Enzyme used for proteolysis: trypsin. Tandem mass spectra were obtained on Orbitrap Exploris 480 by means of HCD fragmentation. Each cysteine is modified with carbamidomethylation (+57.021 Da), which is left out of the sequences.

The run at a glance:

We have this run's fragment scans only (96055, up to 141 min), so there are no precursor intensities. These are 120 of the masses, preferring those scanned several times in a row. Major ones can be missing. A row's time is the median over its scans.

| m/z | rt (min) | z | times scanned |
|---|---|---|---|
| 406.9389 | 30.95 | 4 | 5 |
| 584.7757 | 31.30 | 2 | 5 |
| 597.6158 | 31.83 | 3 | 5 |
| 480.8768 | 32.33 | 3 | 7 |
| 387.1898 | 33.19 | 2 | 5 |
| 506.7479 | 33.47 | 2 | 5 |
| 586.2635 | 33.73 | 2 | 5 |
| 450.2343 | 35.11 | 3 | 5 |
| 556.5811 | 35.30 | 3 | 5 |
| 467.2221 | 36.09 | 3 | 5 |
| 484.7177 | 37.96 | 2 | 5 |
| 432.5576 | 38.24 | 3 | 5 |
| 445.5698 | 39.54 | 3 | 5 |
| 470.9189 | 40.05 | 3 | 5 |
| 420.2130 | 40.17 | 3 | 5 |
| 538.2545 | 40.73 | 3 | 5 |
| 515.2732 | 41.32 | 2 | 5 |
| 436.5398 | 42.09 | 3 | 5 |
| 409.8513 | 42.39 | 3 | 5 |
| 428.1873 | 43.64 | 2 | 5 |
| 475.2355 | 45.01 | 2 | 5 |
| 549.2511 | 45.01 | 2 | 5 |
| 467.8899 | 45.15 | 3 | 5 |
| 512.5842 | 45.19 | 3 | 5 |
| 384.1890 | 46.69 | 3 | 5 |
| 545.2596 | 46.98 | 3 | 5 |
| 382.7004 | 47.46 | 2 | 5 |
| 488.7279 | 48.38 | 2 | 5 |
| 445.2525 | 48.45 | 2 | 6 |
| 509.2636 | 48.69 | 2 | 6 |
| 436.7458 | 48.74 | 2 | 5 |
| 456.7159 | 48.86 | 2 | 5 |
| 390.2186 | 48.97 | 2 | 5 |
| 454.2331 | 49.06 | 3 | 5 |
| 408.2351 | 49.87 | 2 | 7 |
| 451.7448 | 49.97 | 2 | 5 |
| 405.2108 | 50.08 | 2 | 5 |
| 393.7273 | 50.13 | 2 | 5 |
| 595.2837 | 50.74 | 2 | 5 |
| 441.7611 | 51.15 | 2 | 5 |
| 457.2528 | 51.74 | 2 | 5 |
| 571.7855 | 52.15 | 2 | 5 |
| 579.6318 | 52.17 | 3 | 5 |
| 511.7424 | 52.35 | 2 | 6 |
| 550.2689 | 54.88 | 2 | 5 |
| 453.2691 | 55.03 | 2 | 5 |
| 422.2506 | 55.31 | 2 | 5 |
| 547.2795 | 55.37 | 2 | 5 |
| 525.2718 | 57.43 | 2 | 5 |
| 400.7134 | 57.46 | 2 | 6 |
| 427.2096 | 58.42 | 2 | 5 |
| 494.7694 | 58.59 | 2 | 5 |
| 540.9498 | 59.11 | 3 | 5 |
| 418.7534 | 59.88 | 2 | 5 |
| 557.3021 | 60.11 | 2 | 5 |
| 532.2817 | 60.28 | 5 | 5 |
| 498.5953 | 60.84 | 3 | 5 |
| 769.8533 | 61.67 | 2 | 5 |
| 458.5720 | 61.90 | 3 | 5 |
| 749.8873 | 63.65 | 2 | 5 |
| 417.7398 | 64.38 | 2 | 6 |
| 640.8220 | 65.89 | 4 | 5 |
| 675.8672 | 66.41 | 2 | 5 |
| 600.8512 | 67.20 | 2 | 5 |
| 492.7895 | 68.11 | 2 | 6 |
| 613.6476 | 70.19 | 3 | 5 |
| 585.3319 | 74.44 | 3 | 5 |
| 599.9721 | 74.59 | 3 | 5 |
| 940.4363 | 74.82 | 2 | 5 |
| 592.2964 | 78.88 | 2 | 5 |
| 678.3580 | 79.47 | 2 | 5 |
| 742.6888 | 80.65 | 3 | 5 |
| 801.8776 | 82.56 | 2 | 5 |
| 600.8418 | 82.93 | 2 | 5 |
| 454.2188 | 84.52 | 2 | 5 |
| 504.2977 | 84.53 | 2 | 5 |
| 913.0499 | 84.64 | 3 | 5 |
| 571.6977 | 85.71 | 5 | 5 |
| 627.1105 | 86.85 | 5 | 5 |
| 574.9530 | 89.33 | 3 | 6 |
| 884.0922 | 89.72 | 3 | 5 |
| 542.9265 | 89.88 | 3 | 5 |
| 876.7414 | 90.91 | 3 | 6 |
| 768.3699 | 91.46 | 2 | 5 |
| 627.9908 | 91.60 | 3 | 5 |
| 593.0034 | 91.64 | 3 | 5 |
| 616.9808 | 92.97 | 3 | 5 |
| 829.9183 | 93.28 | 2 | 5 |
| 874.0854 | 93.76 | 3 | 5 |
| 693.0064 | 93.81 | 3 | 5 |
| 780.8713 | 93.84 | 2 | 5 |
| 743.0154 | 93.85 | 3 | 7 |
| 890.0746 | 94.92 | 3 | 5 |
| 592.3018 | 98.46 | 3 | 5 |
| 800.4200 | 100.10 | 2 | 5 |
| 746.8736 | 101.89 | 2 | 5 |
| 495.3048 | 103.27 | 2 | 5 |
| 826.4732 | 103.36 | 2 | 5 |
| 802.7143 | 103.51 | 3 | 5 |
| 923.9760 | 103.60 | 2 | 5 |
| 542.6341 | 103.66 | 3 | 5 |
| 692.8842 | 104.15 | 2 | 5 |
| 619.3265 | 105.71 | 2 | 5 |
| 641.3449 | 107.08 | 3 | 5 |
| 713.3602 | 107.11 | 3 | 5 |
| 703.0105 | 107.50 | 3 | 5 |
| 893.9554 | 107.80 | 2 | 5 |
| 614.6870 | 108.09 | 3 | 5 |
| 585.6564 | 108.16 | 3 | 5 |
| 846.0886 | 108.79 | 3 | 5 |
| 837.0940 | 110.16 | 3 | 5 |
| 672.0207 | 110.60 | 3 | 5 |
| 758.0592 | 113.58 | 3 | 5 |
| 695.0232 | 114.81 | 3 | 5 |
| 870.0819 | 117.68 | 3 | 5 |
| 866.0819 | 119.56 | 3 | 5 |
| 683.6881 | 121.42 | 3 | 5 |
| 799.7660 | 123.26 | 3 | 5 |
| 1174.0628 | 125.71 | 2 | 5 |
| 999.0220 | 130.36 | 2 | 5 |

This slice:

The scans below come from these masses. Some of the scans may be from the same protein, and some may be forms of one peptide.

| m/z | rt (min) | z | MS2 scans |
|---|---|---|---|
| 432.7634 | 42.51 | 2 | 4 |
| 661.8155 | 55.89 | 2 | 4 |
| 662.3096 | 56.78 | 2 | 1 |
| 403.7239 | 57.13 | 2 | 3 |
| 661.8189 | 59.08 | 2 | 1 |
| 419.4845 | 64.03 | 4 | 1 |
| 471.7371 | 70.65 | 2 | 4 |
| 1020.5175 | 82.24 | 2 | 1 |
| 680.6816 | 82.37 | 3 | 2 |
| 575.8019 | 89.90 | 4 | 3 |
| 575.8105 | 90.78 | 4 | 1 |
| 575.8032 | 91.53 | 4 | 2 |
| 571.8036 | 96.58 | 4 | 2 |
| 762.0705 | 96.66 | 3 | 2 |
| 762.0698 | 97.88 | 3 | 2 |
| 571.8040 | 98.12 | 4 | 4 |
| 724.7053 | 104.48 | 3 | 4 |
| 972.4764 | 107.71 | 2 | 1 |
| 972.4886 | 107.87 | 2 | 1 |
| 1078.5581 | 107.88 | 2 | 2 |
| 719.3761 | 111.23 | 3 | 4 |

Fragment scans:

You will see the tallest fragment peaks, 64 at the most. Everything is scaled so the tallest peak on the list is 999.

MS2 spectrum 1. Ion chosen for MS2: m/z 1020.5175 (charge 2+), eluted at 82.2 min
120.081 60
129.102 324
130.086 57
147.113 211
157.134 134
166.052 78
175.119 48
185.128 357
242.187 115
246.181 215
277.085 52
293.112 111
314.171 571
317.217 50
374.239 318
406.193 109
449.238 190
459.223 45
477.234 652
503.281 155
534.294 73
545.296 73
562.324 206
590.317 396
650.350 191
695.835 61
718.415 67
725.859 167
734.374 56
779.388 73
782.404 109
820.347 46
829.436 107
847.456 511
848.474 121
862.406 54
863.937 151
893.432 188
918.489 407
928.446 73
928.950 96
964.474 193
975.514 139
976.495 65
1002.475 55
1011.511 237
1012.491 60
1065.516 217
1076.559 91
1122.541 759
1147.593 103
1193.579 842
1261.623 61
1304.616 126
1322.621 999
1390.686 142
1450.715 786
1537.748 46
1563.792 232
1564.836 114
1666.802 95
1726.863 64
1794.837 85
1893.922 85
Proposed sequence: ALEYLKEAGTANEFEGAVK (0.99)
Fragment matches:
120.081	immonium F
129.102	y1-H2O
130.086	y1-NH3
147.113	y1
157.134	a2
185.128	b2
242.187	int(LK)
246.181	y2
293.112	int(EY)
314.171	b3
317.217	y3
374.239	y4
449.238	a4
459.223	b4-H2O
477.234	b4
503.281	y5
534.294	int(EYLK)
562.324	a5
590.317	b5
650.350	y6
718.415	b6
725.859	y14 2+
779.388	y7
782.404	y15 2+
829.436	b7-H2O
847.456	b7
862.406	b16 2+
863.937	y16 2+
893.432	y8
918.489	b8
928.446	y17 2+
928.950	y17 2+ isotope
964.474	y9
975.514	b9
976.495	y18-NH3 2+
1011.511	p-H2O 2+
1065.516	y10
1076.559	b10
1122.541	y11
1147.593	b11
1193.579	y12
1304.616	y13-H2O
1322.621	y13
1390.686	b13
1450.715	y14
1537.748	b14
1563.792	y15
1666.802	b15
1726.863	y16
1794.837	b17
1893.922	b18

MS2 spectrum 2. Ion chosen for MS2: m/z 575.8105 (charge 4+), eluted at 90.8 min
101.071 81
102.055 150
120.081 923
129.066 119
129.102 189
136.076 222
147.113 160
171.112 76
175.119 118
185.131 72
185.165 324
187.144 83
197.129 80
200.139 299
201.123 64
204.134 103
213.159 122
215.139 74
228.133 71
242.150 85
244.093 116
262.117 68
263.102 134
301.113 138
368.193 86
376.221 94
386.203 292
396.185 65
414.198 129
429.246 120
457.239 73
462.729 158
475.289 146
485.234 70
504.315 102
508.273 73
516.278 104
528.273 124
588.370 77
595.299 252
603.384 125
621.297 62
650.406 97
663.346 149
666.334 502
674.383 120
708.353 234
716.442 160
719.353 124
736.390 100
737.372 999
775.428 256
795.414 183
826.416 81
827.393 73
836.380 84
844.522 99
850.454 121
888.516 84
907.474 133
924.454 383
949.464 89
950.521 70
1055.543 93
Proposed sequence: KVLSDM[+15.9949]AIHEPEAFGALVSAAK (0.90)
Fragment matches:
102.055	immonium E
120.081	immonium F
129.102	y1-H2O
147.113	y1
200.139	y2-H2O
201.123	y2-NH3
376.221	y4
475.289	y5
588.370	y6
716.442	y8
719.353	b13 2+
Likely co-fragmented peptide: TEVLEAEEYFSPGQK [z=3] - y4 429.246, y5 516.278, y6 663.346, y7 826.416

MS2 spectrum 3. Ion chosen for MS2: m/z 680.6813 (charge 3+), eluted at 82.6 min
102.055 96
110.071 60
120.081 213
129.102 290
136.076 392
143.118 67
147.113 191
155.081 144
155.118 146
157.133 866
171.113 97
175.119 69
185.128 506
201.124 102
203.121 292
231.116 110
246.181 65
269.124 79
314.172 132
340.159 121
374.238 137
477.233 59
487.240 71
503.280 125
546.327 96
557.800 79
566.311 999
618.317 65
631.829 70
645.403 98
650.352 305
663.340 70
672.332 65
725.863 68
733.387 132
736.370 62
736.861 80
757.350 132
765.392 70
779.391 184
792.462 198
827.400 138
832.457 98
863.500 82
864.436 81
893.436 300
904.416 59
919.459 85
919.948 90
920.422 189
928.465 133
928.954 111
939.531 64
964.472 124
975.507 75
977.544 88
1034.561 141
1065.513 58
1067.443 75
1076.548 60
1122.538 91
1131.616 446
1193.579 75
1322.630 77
The same neutral mass as scan 1, at another charge and at about the same time. Recurring here: that scan's y8, y9, y10, y11, y12, y13, y14 2+ and y17 2+.
Proposed sequence: ALEYLKEAGTANEFEGAVK (0.99)
Fragment matches:
102.055	immonium E
120.081	immonium F
129.102	y1-H2O
136.076	immonium Y
143.118	int(AV-CO)
147.113	y1
157.133	a2
171.113	int(AV)
185.128	b2
246.181	y2
314.172	b3
374.238	y4
477.233	b4
503.280	y5
650.352	y6
725.863	y14 2+
779.391	y7
893.436	y8
919.459	y17-H2O 2+
919.948	y17-NH3 2+
928.465	y17 2+
964.472	y9
975.507	b9
1065.513	y10
1076.548	b10
1122.538	y11
1193.579	y12
1322.630	y13
Likely co-fragmented peptide: VMPGNAFVAVAGTK [z=2] - b2 231.116, y6 546.327, y8 792.462, y9 863.500, y10 977.544, y11 1034.561, y12 1131.616

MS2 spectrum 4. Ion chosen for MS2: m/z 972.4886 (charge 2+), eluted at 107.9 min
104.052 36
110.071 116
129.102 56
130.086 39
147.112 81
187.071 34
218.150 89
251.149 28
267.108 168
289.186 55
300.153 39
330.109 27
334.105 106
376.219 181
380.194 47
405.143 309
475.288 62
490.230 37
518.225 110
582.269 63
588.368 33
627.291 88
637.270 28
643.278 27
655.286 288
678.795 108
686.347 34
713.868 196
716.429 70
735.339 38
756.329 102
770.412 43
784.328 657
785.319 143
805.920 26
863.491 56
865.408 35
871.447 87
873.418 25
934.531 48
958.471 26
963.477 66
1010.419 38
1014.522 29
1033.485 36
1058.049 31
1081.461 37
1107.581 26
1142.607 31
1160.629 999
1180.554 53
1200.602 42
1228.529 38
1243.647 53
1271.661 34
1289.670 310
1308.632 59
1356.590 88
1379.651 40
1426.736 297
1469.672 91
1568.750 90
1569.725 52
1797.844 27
Relative to scan 2, the neutral mass is about 356.25 Da lighter. Shared peaks include scan 2's y1, y4, y5, y6 and y8.
Proposed sequence: SDMAIHEPEAFGALVSAAK (0.90)
Fragment matches:
104.052	immonium M
110.071	immonium H
129.102	y1-H2O
130.086	y1-NH3
147.112	y1
218.150	y2
251.149	int(IH)
267.108	int(HE)
289.186	y3
334.105	b3
376.219	y4
380.194	int(IHE)
405.143	b4
475.288	y5
490.230	a5
518.225	b5
588.368	y6
627.291	a6
637.270	b6-H2O
643.278	b12 2+
655.286	b6
678.795	b13 2+
713.868	y14 2+
716.429	y8
735.339	b14 2+
756.329	a7
770.412	y15 2+
784.328	b7
805.920	y16 2+
863.491	y9
871.447	y17 2+
934.531	y10
963.477	p-H2O 2+
1010.419	b9
1081.461	b10
1142.607	y12-H2O
1160.629	y12
1228.529	b11
1271.661	y13-H2O
1289.670	y13
1356.590	b13
1426.736	y14
1469.672	b14
1568.750	b15
1797.844	b18

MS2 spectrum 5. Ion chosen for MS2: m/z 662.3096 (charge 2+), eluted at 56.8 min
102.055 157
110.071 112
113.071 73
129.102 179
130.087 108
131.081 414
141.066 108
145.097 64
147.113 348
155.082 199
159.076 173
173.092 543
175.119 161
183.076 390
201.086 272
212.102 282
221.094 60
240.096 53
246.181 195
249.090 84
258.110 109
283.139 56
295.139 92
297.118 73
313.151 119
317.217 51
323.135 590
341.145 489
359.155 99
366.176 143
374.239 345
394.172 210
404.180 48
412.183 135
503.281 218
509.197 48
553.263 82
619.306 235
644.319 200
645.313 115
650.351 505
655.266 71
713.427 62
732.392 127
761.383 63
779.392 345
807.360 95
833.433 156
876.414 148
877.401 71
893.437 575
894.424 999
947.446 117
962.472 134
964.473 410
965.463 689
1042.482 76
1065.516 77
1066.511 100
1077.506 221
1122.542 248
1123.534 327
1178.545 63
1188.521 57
Proposed sequence: EAGTANEFEGAVK as its M+1 isotope (0.90)
Fragment matches:
102.055	a1
129.102	y1-H2O
130.087	y1-NH3
131.081	int(GT-CO)
141.066	int(GT-H2O)
147.113	y1
159.076	int(GT)
173.092	a2
183.076	b2-H2O
201.086	b2
240.096	b3-H2O
246.181	y2
258.110	b3
317.217	y3
341.145	b4-H2O
359.155	b4
374.239	y4
412.183	b5-H2O
503.281	y5
553.263	y11-NH3 2+
650.351	y6
655.266	b7-H2O
761.383	y7-H2O
779.392	y7
876.414	y8-NH3
893.437	y8
947.446	y9-NH3
964.473	y9
1065.516	y10
1066.511	y10 isotope
1122.542	y11

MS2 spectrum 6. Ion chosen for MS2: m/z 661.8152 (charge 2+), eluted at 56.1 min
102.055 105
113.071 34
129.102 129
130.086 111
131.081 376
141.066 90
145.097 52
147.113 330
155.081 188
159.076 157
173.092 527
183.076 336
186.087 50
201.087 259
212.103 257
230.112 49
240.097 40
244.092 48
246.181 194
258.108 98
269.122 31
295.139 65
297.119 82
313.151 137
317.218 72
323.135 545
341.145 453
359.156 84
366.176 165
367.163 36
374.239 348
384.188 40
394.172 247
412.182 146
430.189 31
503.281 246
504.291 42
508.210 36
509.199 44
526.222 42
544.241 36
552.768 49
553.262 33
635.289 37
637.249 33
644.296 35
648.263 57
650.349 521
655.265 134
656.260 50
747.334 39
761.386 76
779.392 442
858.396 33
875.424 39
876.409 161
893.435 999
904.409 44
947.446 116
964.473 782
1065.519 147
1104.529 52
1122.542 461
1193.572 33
Against scan 1, this peptide measures about 717.40 Da lighter. Shared peaks include scan 1's y5, y6, y7, y8, y9, y10, y11 and y12. Moved by the same mass: that scan's b8 to 201.087 (b2 here), b9 to 258.108 (b3 here), b10 to 359.156 (b4 here), b11 to 430.189 (b5 here).
Proposed sequence: EAGTANEFEGAVK (0.99)
Fragment matches:
102.055	a1
129.102	y1-H2O
130.086	y1-NH3
131.081	int(GT-CO)
141.066	int(GT-H2O)
147.113	y1
159.076	int(GT)
173.092	a2
183.076	b2-H2O
186.087	int(AN)
201.087	b2
230.112	a3
240.097	b3-H2O
244.092	int(NE)
246.181	y2
258.108	b3
317.218	y3
341.145	b4-H2O
359.156	b4
374.239	y4
412.182	b5-H2O
430.189	b5
503.281	y5
526.222	b6-H2O
552.768	y11-H2O 2+
553.262	y11-NH3 2+
650.349	y6
655.265	b7-H2O
761.386	y7-H2O
779.392	y7
875.424	y8-H2O
876.409	y8-NH3
893.435	y8
947.446	y9-NH3
964.473	y9
1065.519	y10
1104.529	y11-H2O
1122.542	y11
1193.572	y12

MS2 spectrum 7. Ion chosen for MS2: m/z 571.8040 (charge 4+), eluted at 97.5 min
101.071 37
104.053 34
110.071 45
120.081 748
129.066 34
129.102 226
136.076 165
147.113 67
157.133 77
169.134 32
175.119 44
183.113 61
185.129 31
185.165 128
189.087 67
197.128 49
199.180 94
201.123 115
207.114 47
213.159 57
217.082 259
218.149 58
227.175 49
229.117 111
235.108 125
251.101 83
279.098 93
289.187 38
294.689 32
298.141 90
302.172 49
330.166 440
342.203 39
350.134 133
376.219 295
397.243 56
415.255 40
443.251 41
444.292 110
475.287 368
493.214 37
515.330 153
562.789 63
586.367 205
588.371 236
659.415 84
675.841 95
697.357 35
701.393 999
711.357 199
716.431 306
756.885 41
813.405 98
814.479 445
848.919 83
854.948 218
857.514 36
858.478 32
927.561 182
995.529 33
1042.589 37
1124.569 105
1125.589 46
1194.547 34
Relative to scan 2, the neutral mass is about 16.03 Da lighter. The peaks in common include that scan's y1, y4, y5, y6 and y8.
Proposed sequence: KVLSDMAIHEPEAFGALVSAAK (0.99)
Fragment matches:
104.053	immonium M
110.071	immonium H
120.081	immonium F
129.102	y1-H2O
147.113	y1
201.123	y2-NH3
218.149	y2
289.187	y3
294.689	y6 2+
298.141	int(PEA)
376.219	y4
475.287	y5
562.789	b10 2+
588.371	y6
659.415	y7
675.841	b12 2+
711.357	b13 2+
716.431	y8
813.405	b15 2+
848.919	b16 2+
858.478	b8
995.529	b9
1124.569	b10
Likely co-fragmented peptide: TDLIDAAGLVR [z=2] - y1 175.119, b2 217.082, b3 330.166, b4 443.251, y4 444.292, y5 515.330, y6 586.367, y7 701.393, y8 814.479, y9 927.561, y10 1042.589

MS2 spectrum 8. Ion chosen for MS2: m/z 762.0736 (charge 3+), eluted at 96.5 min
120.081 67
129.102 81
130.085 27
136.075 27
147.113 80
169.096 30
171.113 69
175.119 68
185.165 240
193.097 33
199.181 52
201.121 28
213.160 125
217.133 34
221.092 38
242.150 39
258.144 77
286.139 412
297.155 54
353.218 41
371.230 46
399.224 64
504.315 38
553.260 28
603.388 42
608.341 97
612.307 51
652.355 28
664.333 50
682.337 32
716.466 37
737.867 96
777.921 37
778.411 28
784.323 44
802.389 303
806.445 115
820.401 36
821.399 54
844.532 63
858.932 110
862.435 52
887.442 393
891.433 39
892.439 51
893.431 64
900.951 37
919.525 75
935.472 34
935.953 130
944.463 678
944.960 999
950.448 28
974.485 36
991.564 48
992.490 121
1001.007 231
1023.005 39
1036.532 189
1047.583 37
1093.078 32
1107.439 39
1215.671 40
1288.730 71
Proposed sequence: VLSDMAIHEPEAFGALVSAAKK (0.90)
Fragment matches:
120.081	immonium F
129.102	y1-H2O
130.085	y1-NH3
147.113	y1
185.165	a2
213.160	b2
504.315	y5
603.388	y6
716.466	y7
777.921	y15 2+
844.532	y9
1036.532	y20 2+
1093.078	y21 2+
1288.730	y13

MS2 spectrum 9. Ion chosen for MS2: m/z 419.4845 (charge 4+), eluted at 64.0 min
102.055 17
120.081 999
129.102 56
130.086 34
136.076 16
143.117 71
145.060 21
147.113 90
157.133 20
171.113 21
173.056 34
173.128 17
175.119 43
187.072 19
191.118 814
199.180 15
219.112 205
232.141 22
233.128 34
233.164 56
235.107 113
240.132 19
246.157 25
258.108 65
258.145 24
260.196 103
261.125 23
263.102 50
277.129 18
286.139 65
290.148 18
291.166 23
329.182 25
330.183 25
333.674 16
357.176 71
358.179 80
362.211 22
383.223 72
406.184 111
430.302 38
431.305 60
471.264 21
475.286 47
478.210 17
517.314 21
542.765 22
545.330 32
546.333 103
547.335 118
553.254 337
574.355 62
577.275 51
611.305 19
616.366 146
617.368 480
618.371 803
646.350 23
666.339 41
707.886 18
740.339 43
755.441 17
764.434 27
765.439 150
Proposed sequence: FIDGLNKAGIEVDRK (0.90)
Fragment matches:
102.055	immonium E
120.081	immonium F
129.102	y1-H2O
130.086	y1-NH3
147.113	y1
233.164	a2
286.139	int(IDG)
358.179	b3-H2O
517.314	y4
646.350	y5
707.886	y13 2+
764.434	y14 2+

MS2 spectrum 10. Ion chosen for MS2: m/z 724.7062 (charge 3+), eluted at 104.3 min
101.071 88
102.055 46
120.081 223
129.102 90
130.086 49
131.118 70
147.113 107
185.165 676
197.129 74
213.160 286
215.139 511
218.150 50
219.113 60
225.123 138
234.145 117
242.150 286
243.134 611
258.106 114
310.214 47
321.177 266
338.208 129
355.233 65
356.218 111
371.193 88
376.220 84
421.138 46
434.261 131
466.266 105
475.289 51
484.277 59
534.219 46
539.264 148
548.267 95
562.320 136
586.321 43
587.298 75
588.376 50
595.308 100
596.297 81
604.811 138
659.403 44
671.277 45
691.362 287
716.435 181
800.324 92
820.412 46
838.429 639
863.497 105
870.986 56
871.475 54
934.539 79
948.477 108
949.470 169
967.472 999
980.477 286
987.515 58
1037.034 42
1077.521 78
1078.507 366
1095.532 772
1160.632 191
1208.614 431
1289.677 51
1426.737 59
Compared with scan 2, this peptide measures about 128.12 Da lighter. Shared peaks include that scan's y1, y4, y5, y6 and y8.
Proposed sequence: VLSDM[+15.9949]AIHEPEAFGALVSAAK (0.99)
Fragment matches:
102.055	immonium E
120.081	immonium F
129.102	y1-H2O
130.086	y1-NH3
147.113	y1
185.165	a2
213.160	b2
218.150	y2
242.150	int(GAL)
376.220	y4
421.138	int(SDM[+15.9949]A)
475.289	y5
588.376	y6
659.403	y7
716.435	y8
863.497	y9
934.539	y10
948.477	y19-CH4SO 2+
980.477	y19 2+
1160.632	y12
1289.677	y13
1426.737	y14

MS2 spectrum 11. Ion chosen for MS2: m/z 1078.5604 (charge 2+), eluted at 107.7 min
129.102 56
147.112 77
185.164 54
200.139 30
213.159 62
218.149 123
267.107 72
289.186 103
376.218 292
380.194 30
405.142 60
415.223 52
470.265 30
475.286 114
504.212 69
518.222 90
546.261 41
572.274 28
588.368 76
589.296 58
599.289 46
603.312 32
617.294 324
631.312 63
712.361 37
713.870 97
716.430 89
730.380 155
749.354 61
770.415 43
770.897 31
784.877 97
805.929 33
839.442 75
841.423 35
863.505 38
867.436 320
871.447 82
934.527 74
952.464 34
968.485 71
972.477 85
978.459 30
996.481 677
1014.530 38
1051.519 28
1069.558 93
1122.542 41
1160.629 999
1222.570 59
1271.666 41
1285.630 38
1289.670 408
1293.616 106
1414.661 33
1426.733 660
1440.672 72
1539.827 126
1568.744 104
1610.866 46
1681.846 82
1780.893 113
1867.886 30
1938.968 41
Relative to scan 10, the neutral mass is about 15.99 Da lighter. Recurring here: scan 10's y5, y6, y8, y9, y10, y12, y13 and y14. Moved by the same mass, divided by the ion's charge: scan 10's y19 2+ to 972.477.
Proposed sequence: VLSDMAIHEPEAFGALVSAAK (0.99)
Fragment matches:
129.102	y1-H2O
147.112	y1
185.164	a2
200.139	y2-H2O
213.159	b2
218.149	y2
267.107	int(HE)
289.186	y3
376.218	y4
380.194	int(IHE)
405.142	int(SDMA)
415.223	b4
475.286	y5
546.261	b5
588.368	y6
589.296	a6
599.289	b6-H2O
617.294	b6
712.361	b7-H2O
713.870	y14 2+
716.430	y8
730.380	b7
749.354	b14 2+
770.415	y15 2+
784.877	b15 2+
805.929	y16 2+
839.442	a8
841.423	b16 2+
863.505	y9
867.436	b8
871.447	y17 2+
934.527	y10
968.485	a9
972.477	y19 2+
978.459	b9-H2O
996.481	b9
1069.558	p-H2O 2+
1160.629	y12
1222.570	b11
1271.666	y13-H2O
1289.670	y13
1293.616	b12
1426.733	y14
1440.672	b13
1539.827	y15
1568.744	b15
1610.866	y16
1681.846	b16
1780.893	b17
1938.968	b19

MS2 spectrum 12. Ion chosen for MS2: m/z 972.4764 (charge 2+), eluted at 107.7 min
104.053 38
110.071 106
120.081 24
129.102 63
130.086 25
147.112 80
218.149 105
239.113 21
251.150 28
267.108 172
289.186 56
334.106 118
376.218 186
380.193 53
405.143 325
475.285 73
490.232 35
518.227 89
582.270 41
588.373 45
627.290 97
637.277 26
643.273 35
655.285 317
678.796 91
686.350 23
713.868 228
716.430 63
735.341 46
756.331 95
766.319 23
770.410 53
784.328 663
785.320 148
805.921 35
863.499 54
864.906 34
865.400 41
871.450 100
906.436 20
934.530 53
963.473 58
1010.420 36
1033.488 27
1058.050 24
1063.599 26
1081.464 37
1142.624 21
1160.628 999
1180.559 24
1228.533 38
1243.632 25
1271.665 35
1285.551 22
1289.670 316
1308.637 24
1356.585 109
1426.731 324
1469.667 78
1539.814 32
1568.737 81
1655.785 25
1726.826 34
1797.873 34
Same precursor as scan 4 and at about the same time. The peaks in common include that scan's y10, y12, y13, y14, y14 2+, y15 2+, y16 2+ and y17 2+.
Proposed sequence: SDMAIHEPEAFGALVSAAK (0.99)
Fragment matches:
104.053	immonium M
110.071	immonium H
120.081	immonium F
129.102	y1-H2O
130.086	y1-NH3
147.112	y1
218.149	y2
239.113	int(HE-CO)
251.150	int(IH)
267.108	int(HE)
289.186	y3
334.106	b3
376.218	y4
380.193	int(IHE)
405.143	b4
475.285	y5
490.232	a5
518.227	b5
588.373	y6
627.290	a6
637.277	b6-H2O
643.273	b12 2+
655.285	b6
678.796	b13 2+
713.868	y14 2+
716.430	y8
735.341	b14 2+
756.331	a7
766.319	b7-H2O
770.410	y15 2+
784.328	b7
805.921	y16 2+
863.499	y9
871.450	y17 2+
934.530	y10
963.473	p-H2O 2+
1010.420	b9
1081.464	b10
1142.624	y12-H2O
1160.628	y12
1228.533	b11
1271.665	y13-H2O
1285.551	b12
1289.670	y13
1356.585	b13
1426.731	y14
1469.667	b14
1539.814	y15
1568.737	b15

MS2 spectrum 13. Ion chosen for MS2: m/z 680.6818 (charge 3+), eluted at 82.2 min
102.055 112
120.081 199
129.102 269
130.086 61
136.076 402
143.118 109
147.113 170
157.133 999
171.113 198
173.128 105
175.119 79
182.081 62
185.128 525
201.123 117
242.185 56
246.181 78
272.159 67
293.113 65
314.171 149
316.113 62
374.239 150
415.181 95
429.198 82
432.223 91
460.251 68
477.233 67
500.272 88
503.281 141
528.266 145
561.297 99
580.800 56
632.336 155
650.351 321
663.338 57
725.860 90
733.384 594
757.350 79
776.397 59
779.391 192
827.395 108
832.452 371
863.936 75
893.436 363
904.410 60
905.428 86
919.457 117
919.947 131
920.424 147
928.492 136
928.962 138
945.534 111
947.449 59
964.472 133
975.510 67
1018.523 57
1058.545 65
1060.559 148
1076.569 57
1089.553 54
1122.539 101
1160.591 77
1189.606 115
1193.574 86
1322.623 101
Same precursor as scan 3 and at about the same time. Shared peaks include scan 3's y6, y7, y8, y9, y11, y12, y13 and y14 2+.
Proposed sequence: ALEYLKEAGTANEFEGAVK (0.99)
Fragment matches:
102.055	immonium E
120.081	immonium F
129.102	y1-H2O
130.086	y1-NH3
136.076	immonium Y
147.113	y1
157.133	a2
185.128	b2
242.185	int(LK)
246.181	y2
293.113	int(EY)
314.171	b3
374.239	y4
477.233	b4
503.281	y5
632.336	y6-H2O
650.351	y6
725.860	y14 2+
779.391	y7
863.936	y16 2+
893.436	y8
919.457	y17-H2O 2+
919.947	y17-NH3 2+
964.472	y9
975.510	b9
1058.545	b10-H2O
1076.569	b10
1122.539	y11
1193.574	y12
1322.623	y13
Likely co-fragmented peptide: VAEDLVTATGLDR [z=2] - b2 171.113, y1 175.119, b4 415.181, y4 460.251, b5 528.266, y5 561.297, y7 733.384, y8 832.452, y9 945.534, y10 1060.559, y11 1189.606

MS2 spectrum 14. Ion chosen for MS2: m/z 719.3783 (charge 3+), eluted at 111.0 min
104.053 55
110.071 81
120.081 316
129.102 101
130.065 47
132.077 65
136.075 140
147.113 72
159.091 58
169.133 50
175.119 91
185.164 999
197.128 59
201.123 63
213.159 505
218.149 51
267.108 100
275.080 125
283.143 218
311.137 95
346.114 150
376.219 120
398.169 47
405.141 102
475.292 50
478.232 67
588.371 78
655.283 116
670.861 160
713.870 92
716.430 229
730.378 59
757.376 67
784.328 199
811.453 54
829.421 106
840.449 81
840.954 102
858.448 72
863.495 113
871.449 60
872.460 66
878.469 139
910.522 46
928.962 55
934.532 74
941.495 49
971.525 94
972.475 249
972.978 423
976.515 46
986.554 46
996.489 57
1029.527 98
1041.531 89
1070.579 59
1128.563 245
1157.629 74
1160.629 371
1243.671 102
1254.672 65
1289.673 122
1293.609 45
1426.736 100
Same neutral mass as scan 11, in a different charge state, but 3 min later. The peaks in common include that scan's y9, y10, y12, y13, y14, y14 2+, y17 2+ and y19 2+.
Proposed sequence: VLSDMAIHEPEAFGALVSAAK (0.90)
Fragment matches:
104.053	immonium M
110.071	immonium H
120.081	immonium F
129.102	y1-H2O
147.113	y1
185.164	a2
201.123	y2-NH3
213.159	b2
218.149	y2
267.108	int(HE)
376.219	y4
405.141	int(SDMA)
475.292	y5
588.371	y6
713.870	y14 2+
716.430	y8
730.378	b7
863.495	y9
871.449	y17 2+
928.962	y18 2+
934.532	y10
972.475	y19 2+
972.978	y19 2+ isotope
996.489	b9
1160.629	y12
1289.673	y13
1293.609	b12
1426.736	y14

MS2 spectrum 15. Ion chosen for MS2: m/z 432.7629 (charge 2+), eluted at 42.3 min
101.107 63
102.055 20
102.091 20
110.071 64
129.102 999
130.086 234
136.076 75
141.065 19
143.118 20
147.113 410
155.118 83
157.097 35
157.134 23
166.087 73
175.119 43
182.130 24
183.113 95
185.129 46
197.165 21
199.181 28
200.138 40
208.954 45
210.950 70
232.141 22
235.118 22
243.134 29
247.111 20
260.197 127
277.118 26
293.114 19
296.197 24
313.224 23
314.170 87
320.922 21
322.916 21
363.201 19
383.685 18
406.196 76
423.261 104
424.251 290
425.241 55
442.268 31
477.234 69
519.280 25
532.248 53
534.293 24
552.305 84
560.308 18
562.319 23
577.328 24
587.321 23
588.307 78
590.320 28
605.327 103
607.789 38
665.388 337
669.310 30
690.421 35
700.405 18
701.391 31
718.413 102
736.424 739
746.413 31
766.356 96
Proposed sequence: KALEYLK (0.98)
Fragment matches:
101.107	a1
102.055	immonium E
129.102	y1-H2O
130.086	y1-NH3
136.076	immonium Y
147.113	y1
157.134	int(AL-CO)
182.130	b2-H2O
183.113	b2-NH3
185.129	int(AL)
200.138	b2
243.134	int(LE)
260.197	y2
293.114	int(EY)
296.197	b3-NH3
313.224	b3
314.170	int(ALE)
406.196	int(LEY)
423.261	y3
424.251	p-NH3 2+
425.241	b4-NH3
442.268	b4
477.234	int(ALEY)
519.280	int(LEYL)
534.293	y4-H2O
552.305	y4
587.321	b5-H2O
588.307	b5-NH3
605.327	b5
665.388	y5
690.421	a6
700.405	b6-H2O
701.391	b6-NH3
718.413	b6
736.424	y6

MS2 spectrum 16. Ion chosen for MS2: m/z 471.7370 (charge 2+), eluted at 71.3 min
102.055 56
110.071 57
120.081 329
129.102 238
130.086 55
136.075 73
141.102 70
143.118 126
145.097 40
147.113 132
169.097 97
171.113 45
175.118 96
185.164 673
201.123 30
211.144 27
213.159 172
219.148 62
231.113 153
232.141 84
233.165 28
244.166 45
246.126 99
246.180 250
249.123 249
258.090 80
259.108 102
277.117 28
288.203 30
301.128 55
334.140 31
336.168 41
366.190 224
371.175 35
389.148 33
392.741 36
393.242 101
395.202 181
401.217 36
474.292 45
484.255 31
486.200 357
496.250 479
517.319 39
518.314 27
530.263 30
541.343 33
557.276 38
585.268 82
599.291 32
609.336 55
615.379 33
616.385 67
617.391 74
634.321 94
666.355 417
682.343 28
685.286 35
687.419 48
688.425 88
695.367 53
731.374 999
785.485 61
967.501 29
Proposed sequence: EFGLTYGR (0.99)
Fragment matches:
102.055	a1
120.081	immonium F
136.075	immonium Y
175.118	y1
232.141	y2
249.123	a2
259.108	b2-H2O
277.117	b2
334.140	b3
395.202	y3
496.250	y4
530.263	b5-H2O
609.336	y5
666.355	y6

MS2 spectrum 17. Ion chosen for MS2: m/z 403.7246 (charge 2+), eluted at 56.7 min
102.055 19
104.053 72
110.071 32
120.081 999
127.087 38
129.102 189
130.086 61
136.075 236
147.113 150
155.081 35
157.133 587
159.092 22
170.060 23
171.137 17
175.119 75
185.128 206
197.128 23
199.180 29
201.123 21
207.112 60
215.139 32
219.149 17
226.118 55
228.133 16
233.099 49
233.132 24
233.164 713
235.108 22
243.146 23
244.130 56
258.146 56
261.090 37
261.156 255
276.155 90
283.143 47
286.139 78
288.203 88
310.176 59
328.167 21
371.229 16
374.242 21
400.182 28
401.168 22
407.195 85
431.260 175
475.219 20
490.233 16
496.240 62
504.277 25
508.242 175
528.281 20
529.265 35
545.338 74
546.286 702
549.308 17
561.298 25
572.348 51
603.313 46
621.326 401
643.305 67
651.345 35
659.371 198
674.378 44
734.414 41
Proposed sequence: FIDGLNK (0.99)
Fragment matches:
120.081	immonium F
129.102	y1-H2O
130.086	y1-NH3
147.113	y1
228.133	int(LN)
233.164	a2
243.146	b2-H2O
244.130	y2-NH3
261.156	b2
286.139	int(IDG)
374.242	y3
400.182	int(DGLN)
431.260	y4
528.281	b5-H2O
529.265	y5-NH3
546.286	b5
643.305	b6-NH3
659.371	y6

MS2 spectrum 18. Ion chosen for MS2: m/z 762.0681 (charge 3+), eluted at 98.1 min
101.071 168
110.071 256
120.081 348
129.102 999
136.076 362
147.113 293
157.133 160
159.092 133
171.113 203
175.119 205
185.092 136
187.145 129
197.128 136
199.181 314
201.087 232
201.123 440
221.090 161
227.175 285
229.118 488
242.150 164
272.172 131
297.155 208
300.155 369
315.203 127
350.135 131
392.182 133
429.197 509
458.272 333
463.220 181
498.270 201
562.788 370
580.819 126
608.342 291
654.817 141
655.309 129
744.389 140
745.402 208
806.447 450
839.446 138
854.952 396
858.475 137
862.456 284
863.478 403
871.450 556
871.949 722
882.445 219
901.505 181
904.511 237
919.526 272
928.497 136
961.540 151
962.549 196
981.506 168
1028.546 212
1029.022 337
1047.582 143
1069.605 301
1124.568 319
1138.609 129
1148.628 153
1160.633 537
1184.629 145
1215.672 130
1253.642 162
Same neutral mass as scan 7, in a different charge state. Shared peaks include scan 7's b8, b10, b10 2+ and y1.
Proposed sequence: KVLSDMAIHEPEAFGALVSAAK (0.90)
Fragment matches:
110.071	immonium H
120.081	immonium F
129.102	y1-H2O
147.113	y1
201.123	y2-NH3
242.150	int(GAL)
498.270	b9 2+
562.788	b10 2+
580.819	y12 2+
858.475	b8
871.450	y17 2+
871.949	y17 2+ isotope
1029.022	y20 2+
1124.568	b10
1160.633	y12

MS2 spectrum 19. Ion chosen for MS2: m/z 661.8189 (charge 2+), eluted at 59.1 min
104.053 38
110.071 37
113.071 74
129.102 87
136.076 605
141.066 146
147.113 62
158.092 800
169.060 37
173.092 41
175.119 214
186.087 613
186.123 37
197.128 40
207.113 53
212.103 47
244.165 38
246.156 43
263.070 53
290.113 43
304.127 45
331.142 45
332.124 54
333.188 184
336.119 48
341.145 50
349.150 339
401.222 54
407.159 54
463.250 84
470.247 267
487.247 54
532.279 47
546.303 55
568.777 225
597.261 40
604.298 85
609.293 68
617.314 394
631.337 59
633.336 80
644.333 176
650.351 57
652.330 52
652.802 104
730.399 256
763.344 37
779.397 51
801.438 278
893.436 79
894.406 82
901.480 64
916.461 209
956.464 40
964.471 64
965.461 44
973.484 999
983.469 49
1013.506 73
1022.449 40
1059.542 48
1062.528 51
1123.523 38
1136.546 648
Proposed sequence: NAYGDALFHSAR as its M+1 isotope (0.90)
Fragment matches:
110.071	immonium H
136.076	immonium Y
158.092	a2
169.060	b2-NH3
175.119	y1
186.087	b2
246.156	y2
331.142	b3-H2O
332.124	b3-NH3
333.188	y3
336.119	int(YGD)
349.150	b3
401.222	y7 2+
407.159	int(AYGD)
470.247	y4
487.247	y9 2+
568.777	y10 2+
604.298	y11 2+
617.314	y5
652.802	p-NH3 2+
730.399	y6
801.438	y7
916.461	y8
956.464	y9-NH3
973.484	y9
1136.546	y10

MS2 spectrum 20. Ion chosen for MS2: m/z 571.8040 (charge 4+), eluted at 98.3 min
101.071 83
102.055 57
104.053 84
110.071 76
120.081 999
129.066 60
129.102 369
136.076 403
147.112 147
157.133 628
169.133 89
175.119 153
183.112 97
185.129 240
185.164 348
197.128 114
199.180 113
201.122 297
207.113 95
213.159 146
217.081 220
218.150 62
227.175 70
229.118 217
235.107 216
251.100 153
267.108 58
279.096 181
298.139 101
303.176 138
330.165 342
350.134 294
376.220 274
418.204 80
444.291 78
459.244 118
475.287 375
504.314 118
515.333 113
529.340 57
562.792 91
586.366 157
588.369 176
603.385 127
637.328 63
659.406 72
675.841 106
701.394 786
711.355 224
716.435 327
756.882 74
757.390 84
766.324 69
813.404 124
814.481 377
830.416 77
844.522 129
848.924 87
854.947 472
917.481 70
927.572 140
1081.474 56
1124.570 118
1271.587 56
Same precursor as scan 7. Recurring here: scan 7's b16 2+, y1, y2, y4, y5, y6, y7 and y8.
Proposed sequence: KVLSDMAIHEPEAFGALVSAAK (0.90)
Fragment matches:
102.055	immonium E
104.053	immonium M
110.071	immonium H
120.081	immonium F
129.102	y1-H2O
147.112	y1
201.122	y2-NH3
218.150	y2
298.139	int(PEA)
376.220	y4
475.287	y5
562.792	b10 2+
588.369	y6
659.406	y7
675.841	b12 2+
711.355	b13 2+
716.435	y8
813.404	b15 2+
848.924	b16 2+
1124.570	b10
Likely co-fragmented peptide: TDLIDAAGLVR [z=2] - y1 175.119, b2 217.081, b3 330.165, y4 444.291, y5 515.333, y6 586.366, y7 701.394, y8 814.481

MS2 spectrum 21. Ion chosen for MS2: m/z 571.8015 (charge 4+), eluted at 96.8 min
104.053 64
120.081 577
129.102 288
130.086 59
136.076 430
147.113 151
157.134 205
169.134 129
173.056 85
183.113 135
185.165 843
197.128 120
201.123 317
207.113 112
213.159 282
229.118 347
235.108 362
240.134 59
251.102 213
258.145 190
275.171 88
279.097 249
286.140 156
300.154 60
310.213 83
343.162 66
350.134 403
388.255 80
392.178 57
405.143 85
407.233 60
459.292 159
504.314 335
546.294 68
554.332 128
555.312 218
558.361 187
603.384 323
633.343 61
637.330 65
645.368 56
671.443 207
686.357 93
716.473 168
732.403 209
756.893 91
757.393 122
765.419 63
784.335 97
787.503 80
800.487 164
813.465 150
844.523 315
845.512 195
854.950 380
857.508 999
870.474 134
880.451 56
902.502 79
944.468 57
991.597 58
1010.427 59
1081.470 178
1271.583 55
The same neutral mass as scan 8, at another charge and at about the same time. Recurring here: scan 8's b2, y1, y5, y6, y7 and y9.
Proposed sequence: VLSDMAIHEPEAFGALVSAAKK (0.90)
Fragment matches:
104.053	immonium M
120.081	immonium F
129.102	y1-H2O
130.086	y1-NH3
147.113	y1
185.165	a2
213.159	b2
240.134	int(VSA-H2O)
258.145	int(VSA)
405.143	int(SDMA)
504.314	y5
603.384	y6
716.473	y7
787.503	y8
844.523	y9
991.597	y10
Likely co-fragmented peptide: LDYAIPVLKEDFDKTQNFK [z=4] - b2 229.118, b3 392.178, y5 637.330, y7 880.451, y10 1271.583

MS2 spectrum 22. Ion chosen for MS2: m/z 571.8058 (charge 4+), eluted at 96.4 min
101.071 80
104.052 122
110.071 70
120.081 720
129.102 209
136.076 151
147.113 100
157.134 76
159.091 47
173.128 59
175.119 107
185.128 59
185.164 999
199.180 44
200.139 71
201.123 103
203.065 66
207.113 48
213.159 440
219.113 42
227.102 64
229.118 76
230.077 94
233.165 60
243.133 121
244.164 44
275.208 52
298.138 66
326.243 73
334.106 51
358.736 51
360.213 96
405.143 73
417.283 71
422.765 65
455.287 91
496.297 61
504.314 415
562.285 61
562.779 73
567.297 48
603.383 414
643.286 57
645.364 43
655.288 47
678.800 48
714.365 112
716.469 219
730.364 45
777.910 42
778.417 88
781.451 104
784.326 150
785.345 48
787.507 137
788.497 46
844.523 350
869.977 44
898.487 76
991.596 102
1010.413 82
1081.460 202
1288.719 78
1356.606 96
Same neutral mass as scan 8, at another charge and at about the same time. The peaks in common include scan 8's b2, y1, y5, y6, y7, y9, y13 and y15 2+.
Proposed sequence: VLSDMAIHEPEAFGALVSAAKK (0.99)
Fragment matches:
104.052	immonium M
110.071	immonium H
120.081	immonium F
129.102	y1-H2O
147.113	y1
157.134	int(AI-CO)
173.128	int(LS-CO)
185.128	int(AI)
185.164	a2
200.139	int(AK)
201.123	int(LS)
203.065	int(SD)
213.159	b2
219.113	int(AF)
227.102	int(EP)
275.208	y2
298.138	int(PEA)
334.106	int(SDM)
358.736	y7 2+
405.143	int(SDMA)
417.283	y4
422.765	y9 2+
496.297	y10 2+
504.314	y5
567.297	p-H2O 4+
603.383	y6
716.469	y7
777.910	y15 2+
787.507	y8
844.523	y9
869.977	y17 2+
991.596	y10
1288.719	y13

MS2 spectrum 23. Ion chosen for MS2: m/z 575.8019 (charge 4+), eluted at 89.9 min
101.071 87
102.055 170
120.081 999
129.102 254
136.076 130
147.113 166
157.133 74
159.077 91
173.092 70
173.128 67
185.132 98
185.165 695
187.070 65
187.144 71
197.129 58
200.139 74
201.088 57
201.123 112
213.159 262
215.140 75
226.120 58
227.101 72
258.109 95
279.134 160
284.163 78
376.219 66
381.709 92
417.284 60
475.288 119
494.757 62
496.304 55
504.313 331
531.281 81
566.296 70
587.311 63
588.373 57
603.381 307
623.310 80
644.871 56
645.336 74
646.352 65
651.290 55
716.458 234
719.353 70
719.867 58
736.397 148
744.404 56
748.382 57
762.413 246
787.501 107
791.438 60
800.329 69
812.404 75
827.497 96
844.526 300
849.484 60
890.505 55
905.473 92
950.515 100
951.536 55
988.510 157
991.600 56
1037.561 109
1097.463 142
Against scan 8, the neutral mass is about 15.98 Da heavier. Recurring here: that scan's b2, y1, y5, y6, y7 and y9.
Proposed sequence: VLSDM[+15.9949]AIHEPEAFGALVSAAKK (0.90)
Fragment matches:
102.055	immonium E
120.081	immonium F
129.102	y1-H2O
147.113	y1
159.077	int(SA)
173.092	int(EA-CO)
173.128	int(LS-CO)
185.165	a2
200.139	int(AK)
201.088	int(EA)
201.123	int(LS)
213.159	b2
227.101	int(EP)
417.284	y4
496.304	y10 2+
504.313	y5
603.381	y6
644.871	y13 2+
716.458	y7
787.501	y8
827.497	y9-NH3
844.526	y9
991.600	y10

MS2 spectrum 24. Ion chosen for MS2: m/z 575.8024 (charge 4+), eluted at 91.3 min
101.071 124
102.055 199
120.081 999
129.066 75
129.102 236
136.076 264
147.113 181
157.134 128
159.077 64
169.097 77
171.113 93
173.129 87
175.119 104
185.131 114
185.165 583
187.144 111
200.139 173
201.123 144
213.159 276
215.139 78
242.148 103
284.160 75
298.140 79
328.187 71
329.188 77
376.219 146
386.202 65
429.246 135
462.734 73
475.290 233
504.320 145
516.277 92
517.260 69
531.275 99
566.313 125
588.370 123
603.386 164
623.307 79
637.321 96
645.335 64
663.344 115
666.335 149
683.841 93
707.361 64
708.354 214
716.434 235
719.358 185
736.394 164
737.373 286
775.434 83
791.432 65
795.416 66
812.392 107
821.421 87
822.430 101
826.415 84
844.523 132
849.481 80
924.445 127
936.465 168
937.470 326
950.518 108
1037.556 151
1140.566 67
The same precursor as scan 2. Shared peaks include scan 2's b13 2+, y1, y4, y5, y6 and y8.
Proposed sequence: KVLSDM[+15.9949]AIHEPEAFGALVSAAK (0.90)
Fragment matches:
102.055	immonium E
120.081	immonium F
129.102	y1-H2O
147.113	y1
200.139	y2-H2O
201.123	y2-NH3
242.148	int(GAL)
298.140	int(PEA)
376.219	y4
475.290	y5
588.370	y6
645.335	y13 2+
683.841	b12 2+
716.434	y8
719.358	b13 2+
812.392	b15-H2O 2+
1140.566	b10
Likely co-fragmented peptide: TEVLEAEEYFSPGQK [z=3] - y4 429.246, y5 516.277, y6 663.344, y7 826.415

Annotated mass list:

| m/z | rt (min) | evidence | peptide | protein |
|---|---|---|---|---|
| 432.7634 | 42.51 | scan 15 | KALEYLK | rplT |
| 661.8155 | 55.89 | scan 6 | EAGTANEFEGAVK | rplT |
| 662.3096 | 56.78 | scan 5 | EAGTANEFEGAVK as its M+1 isotope | rplT |
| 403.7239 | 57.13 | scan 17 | FIDGLNK | rplT |
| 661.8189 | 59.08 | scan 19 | NAYGDALFHSAR as its M+1 isotope | - |
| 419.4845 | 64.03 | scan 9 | FIDGLNKAGIEVDRK | rplT |
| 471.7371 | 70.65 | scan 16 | EFGLTYGR | rplT |
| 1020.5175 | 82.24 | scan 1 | ALEYLKEAGTANEFEGAVK | rplT |
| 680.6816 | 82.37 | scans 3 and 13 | ALEYLKEAGTANEFEGAVK | rplT |
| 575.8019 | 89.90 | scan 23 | VLSDM[+15.9949]AIHEPEAFGALVSAAKK | rplT |
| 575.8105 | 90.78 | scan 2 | KVLSDM[+15.9949]AIHEPEAFGALVSAAK | rplT |
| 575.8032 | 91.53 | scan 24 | KVLSDM[+15.9949]AIHEPEAFGALVSAAK | rplT |
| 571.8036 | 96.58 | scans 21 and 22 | VLSDMAIHEPEAFGALVSAAKK | rplT |
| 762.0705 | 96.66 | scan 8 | VLSDMAIHEPEAFGALVSAAKK | rplT |
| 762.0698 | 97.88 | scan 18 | KVLSDMAIHEPEAFGALVSAAK | rplT |
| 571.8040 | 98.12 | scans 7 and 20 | KVLSDMAIHEPEAFGALVSAAK | rplT |
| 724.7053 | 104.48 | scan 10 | VLSDM[+15.9949]AIHEPEAFGALVSAAK | rplT |
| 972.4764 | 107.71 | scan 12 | SDMAIHEPEAFGALVSAAK | rplT |
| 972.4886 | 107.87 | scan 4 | SDMAIHEPEAFGALVSAAK | rplT |
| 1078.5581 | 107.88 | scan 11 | VLSDMAIHEPEAFGALVSAAK | rplT |
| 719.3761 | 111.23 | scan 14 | VLSDMAIHEPEAFGALVSAAK | rplT |

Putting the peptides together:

- Scans 1, 2, 3, 4, 5, 6, 7, 8, 9, 10, 11, 12, 13, 14, 15, 16, 17, 18, 20, 21, 22, 23 and 24: 10 peptides of Large ribosomal subunit protein bL20 (rplT, Q1MMP4, Rhizobium johnstonii). These scans cover residues 71-134 of its 134 residues.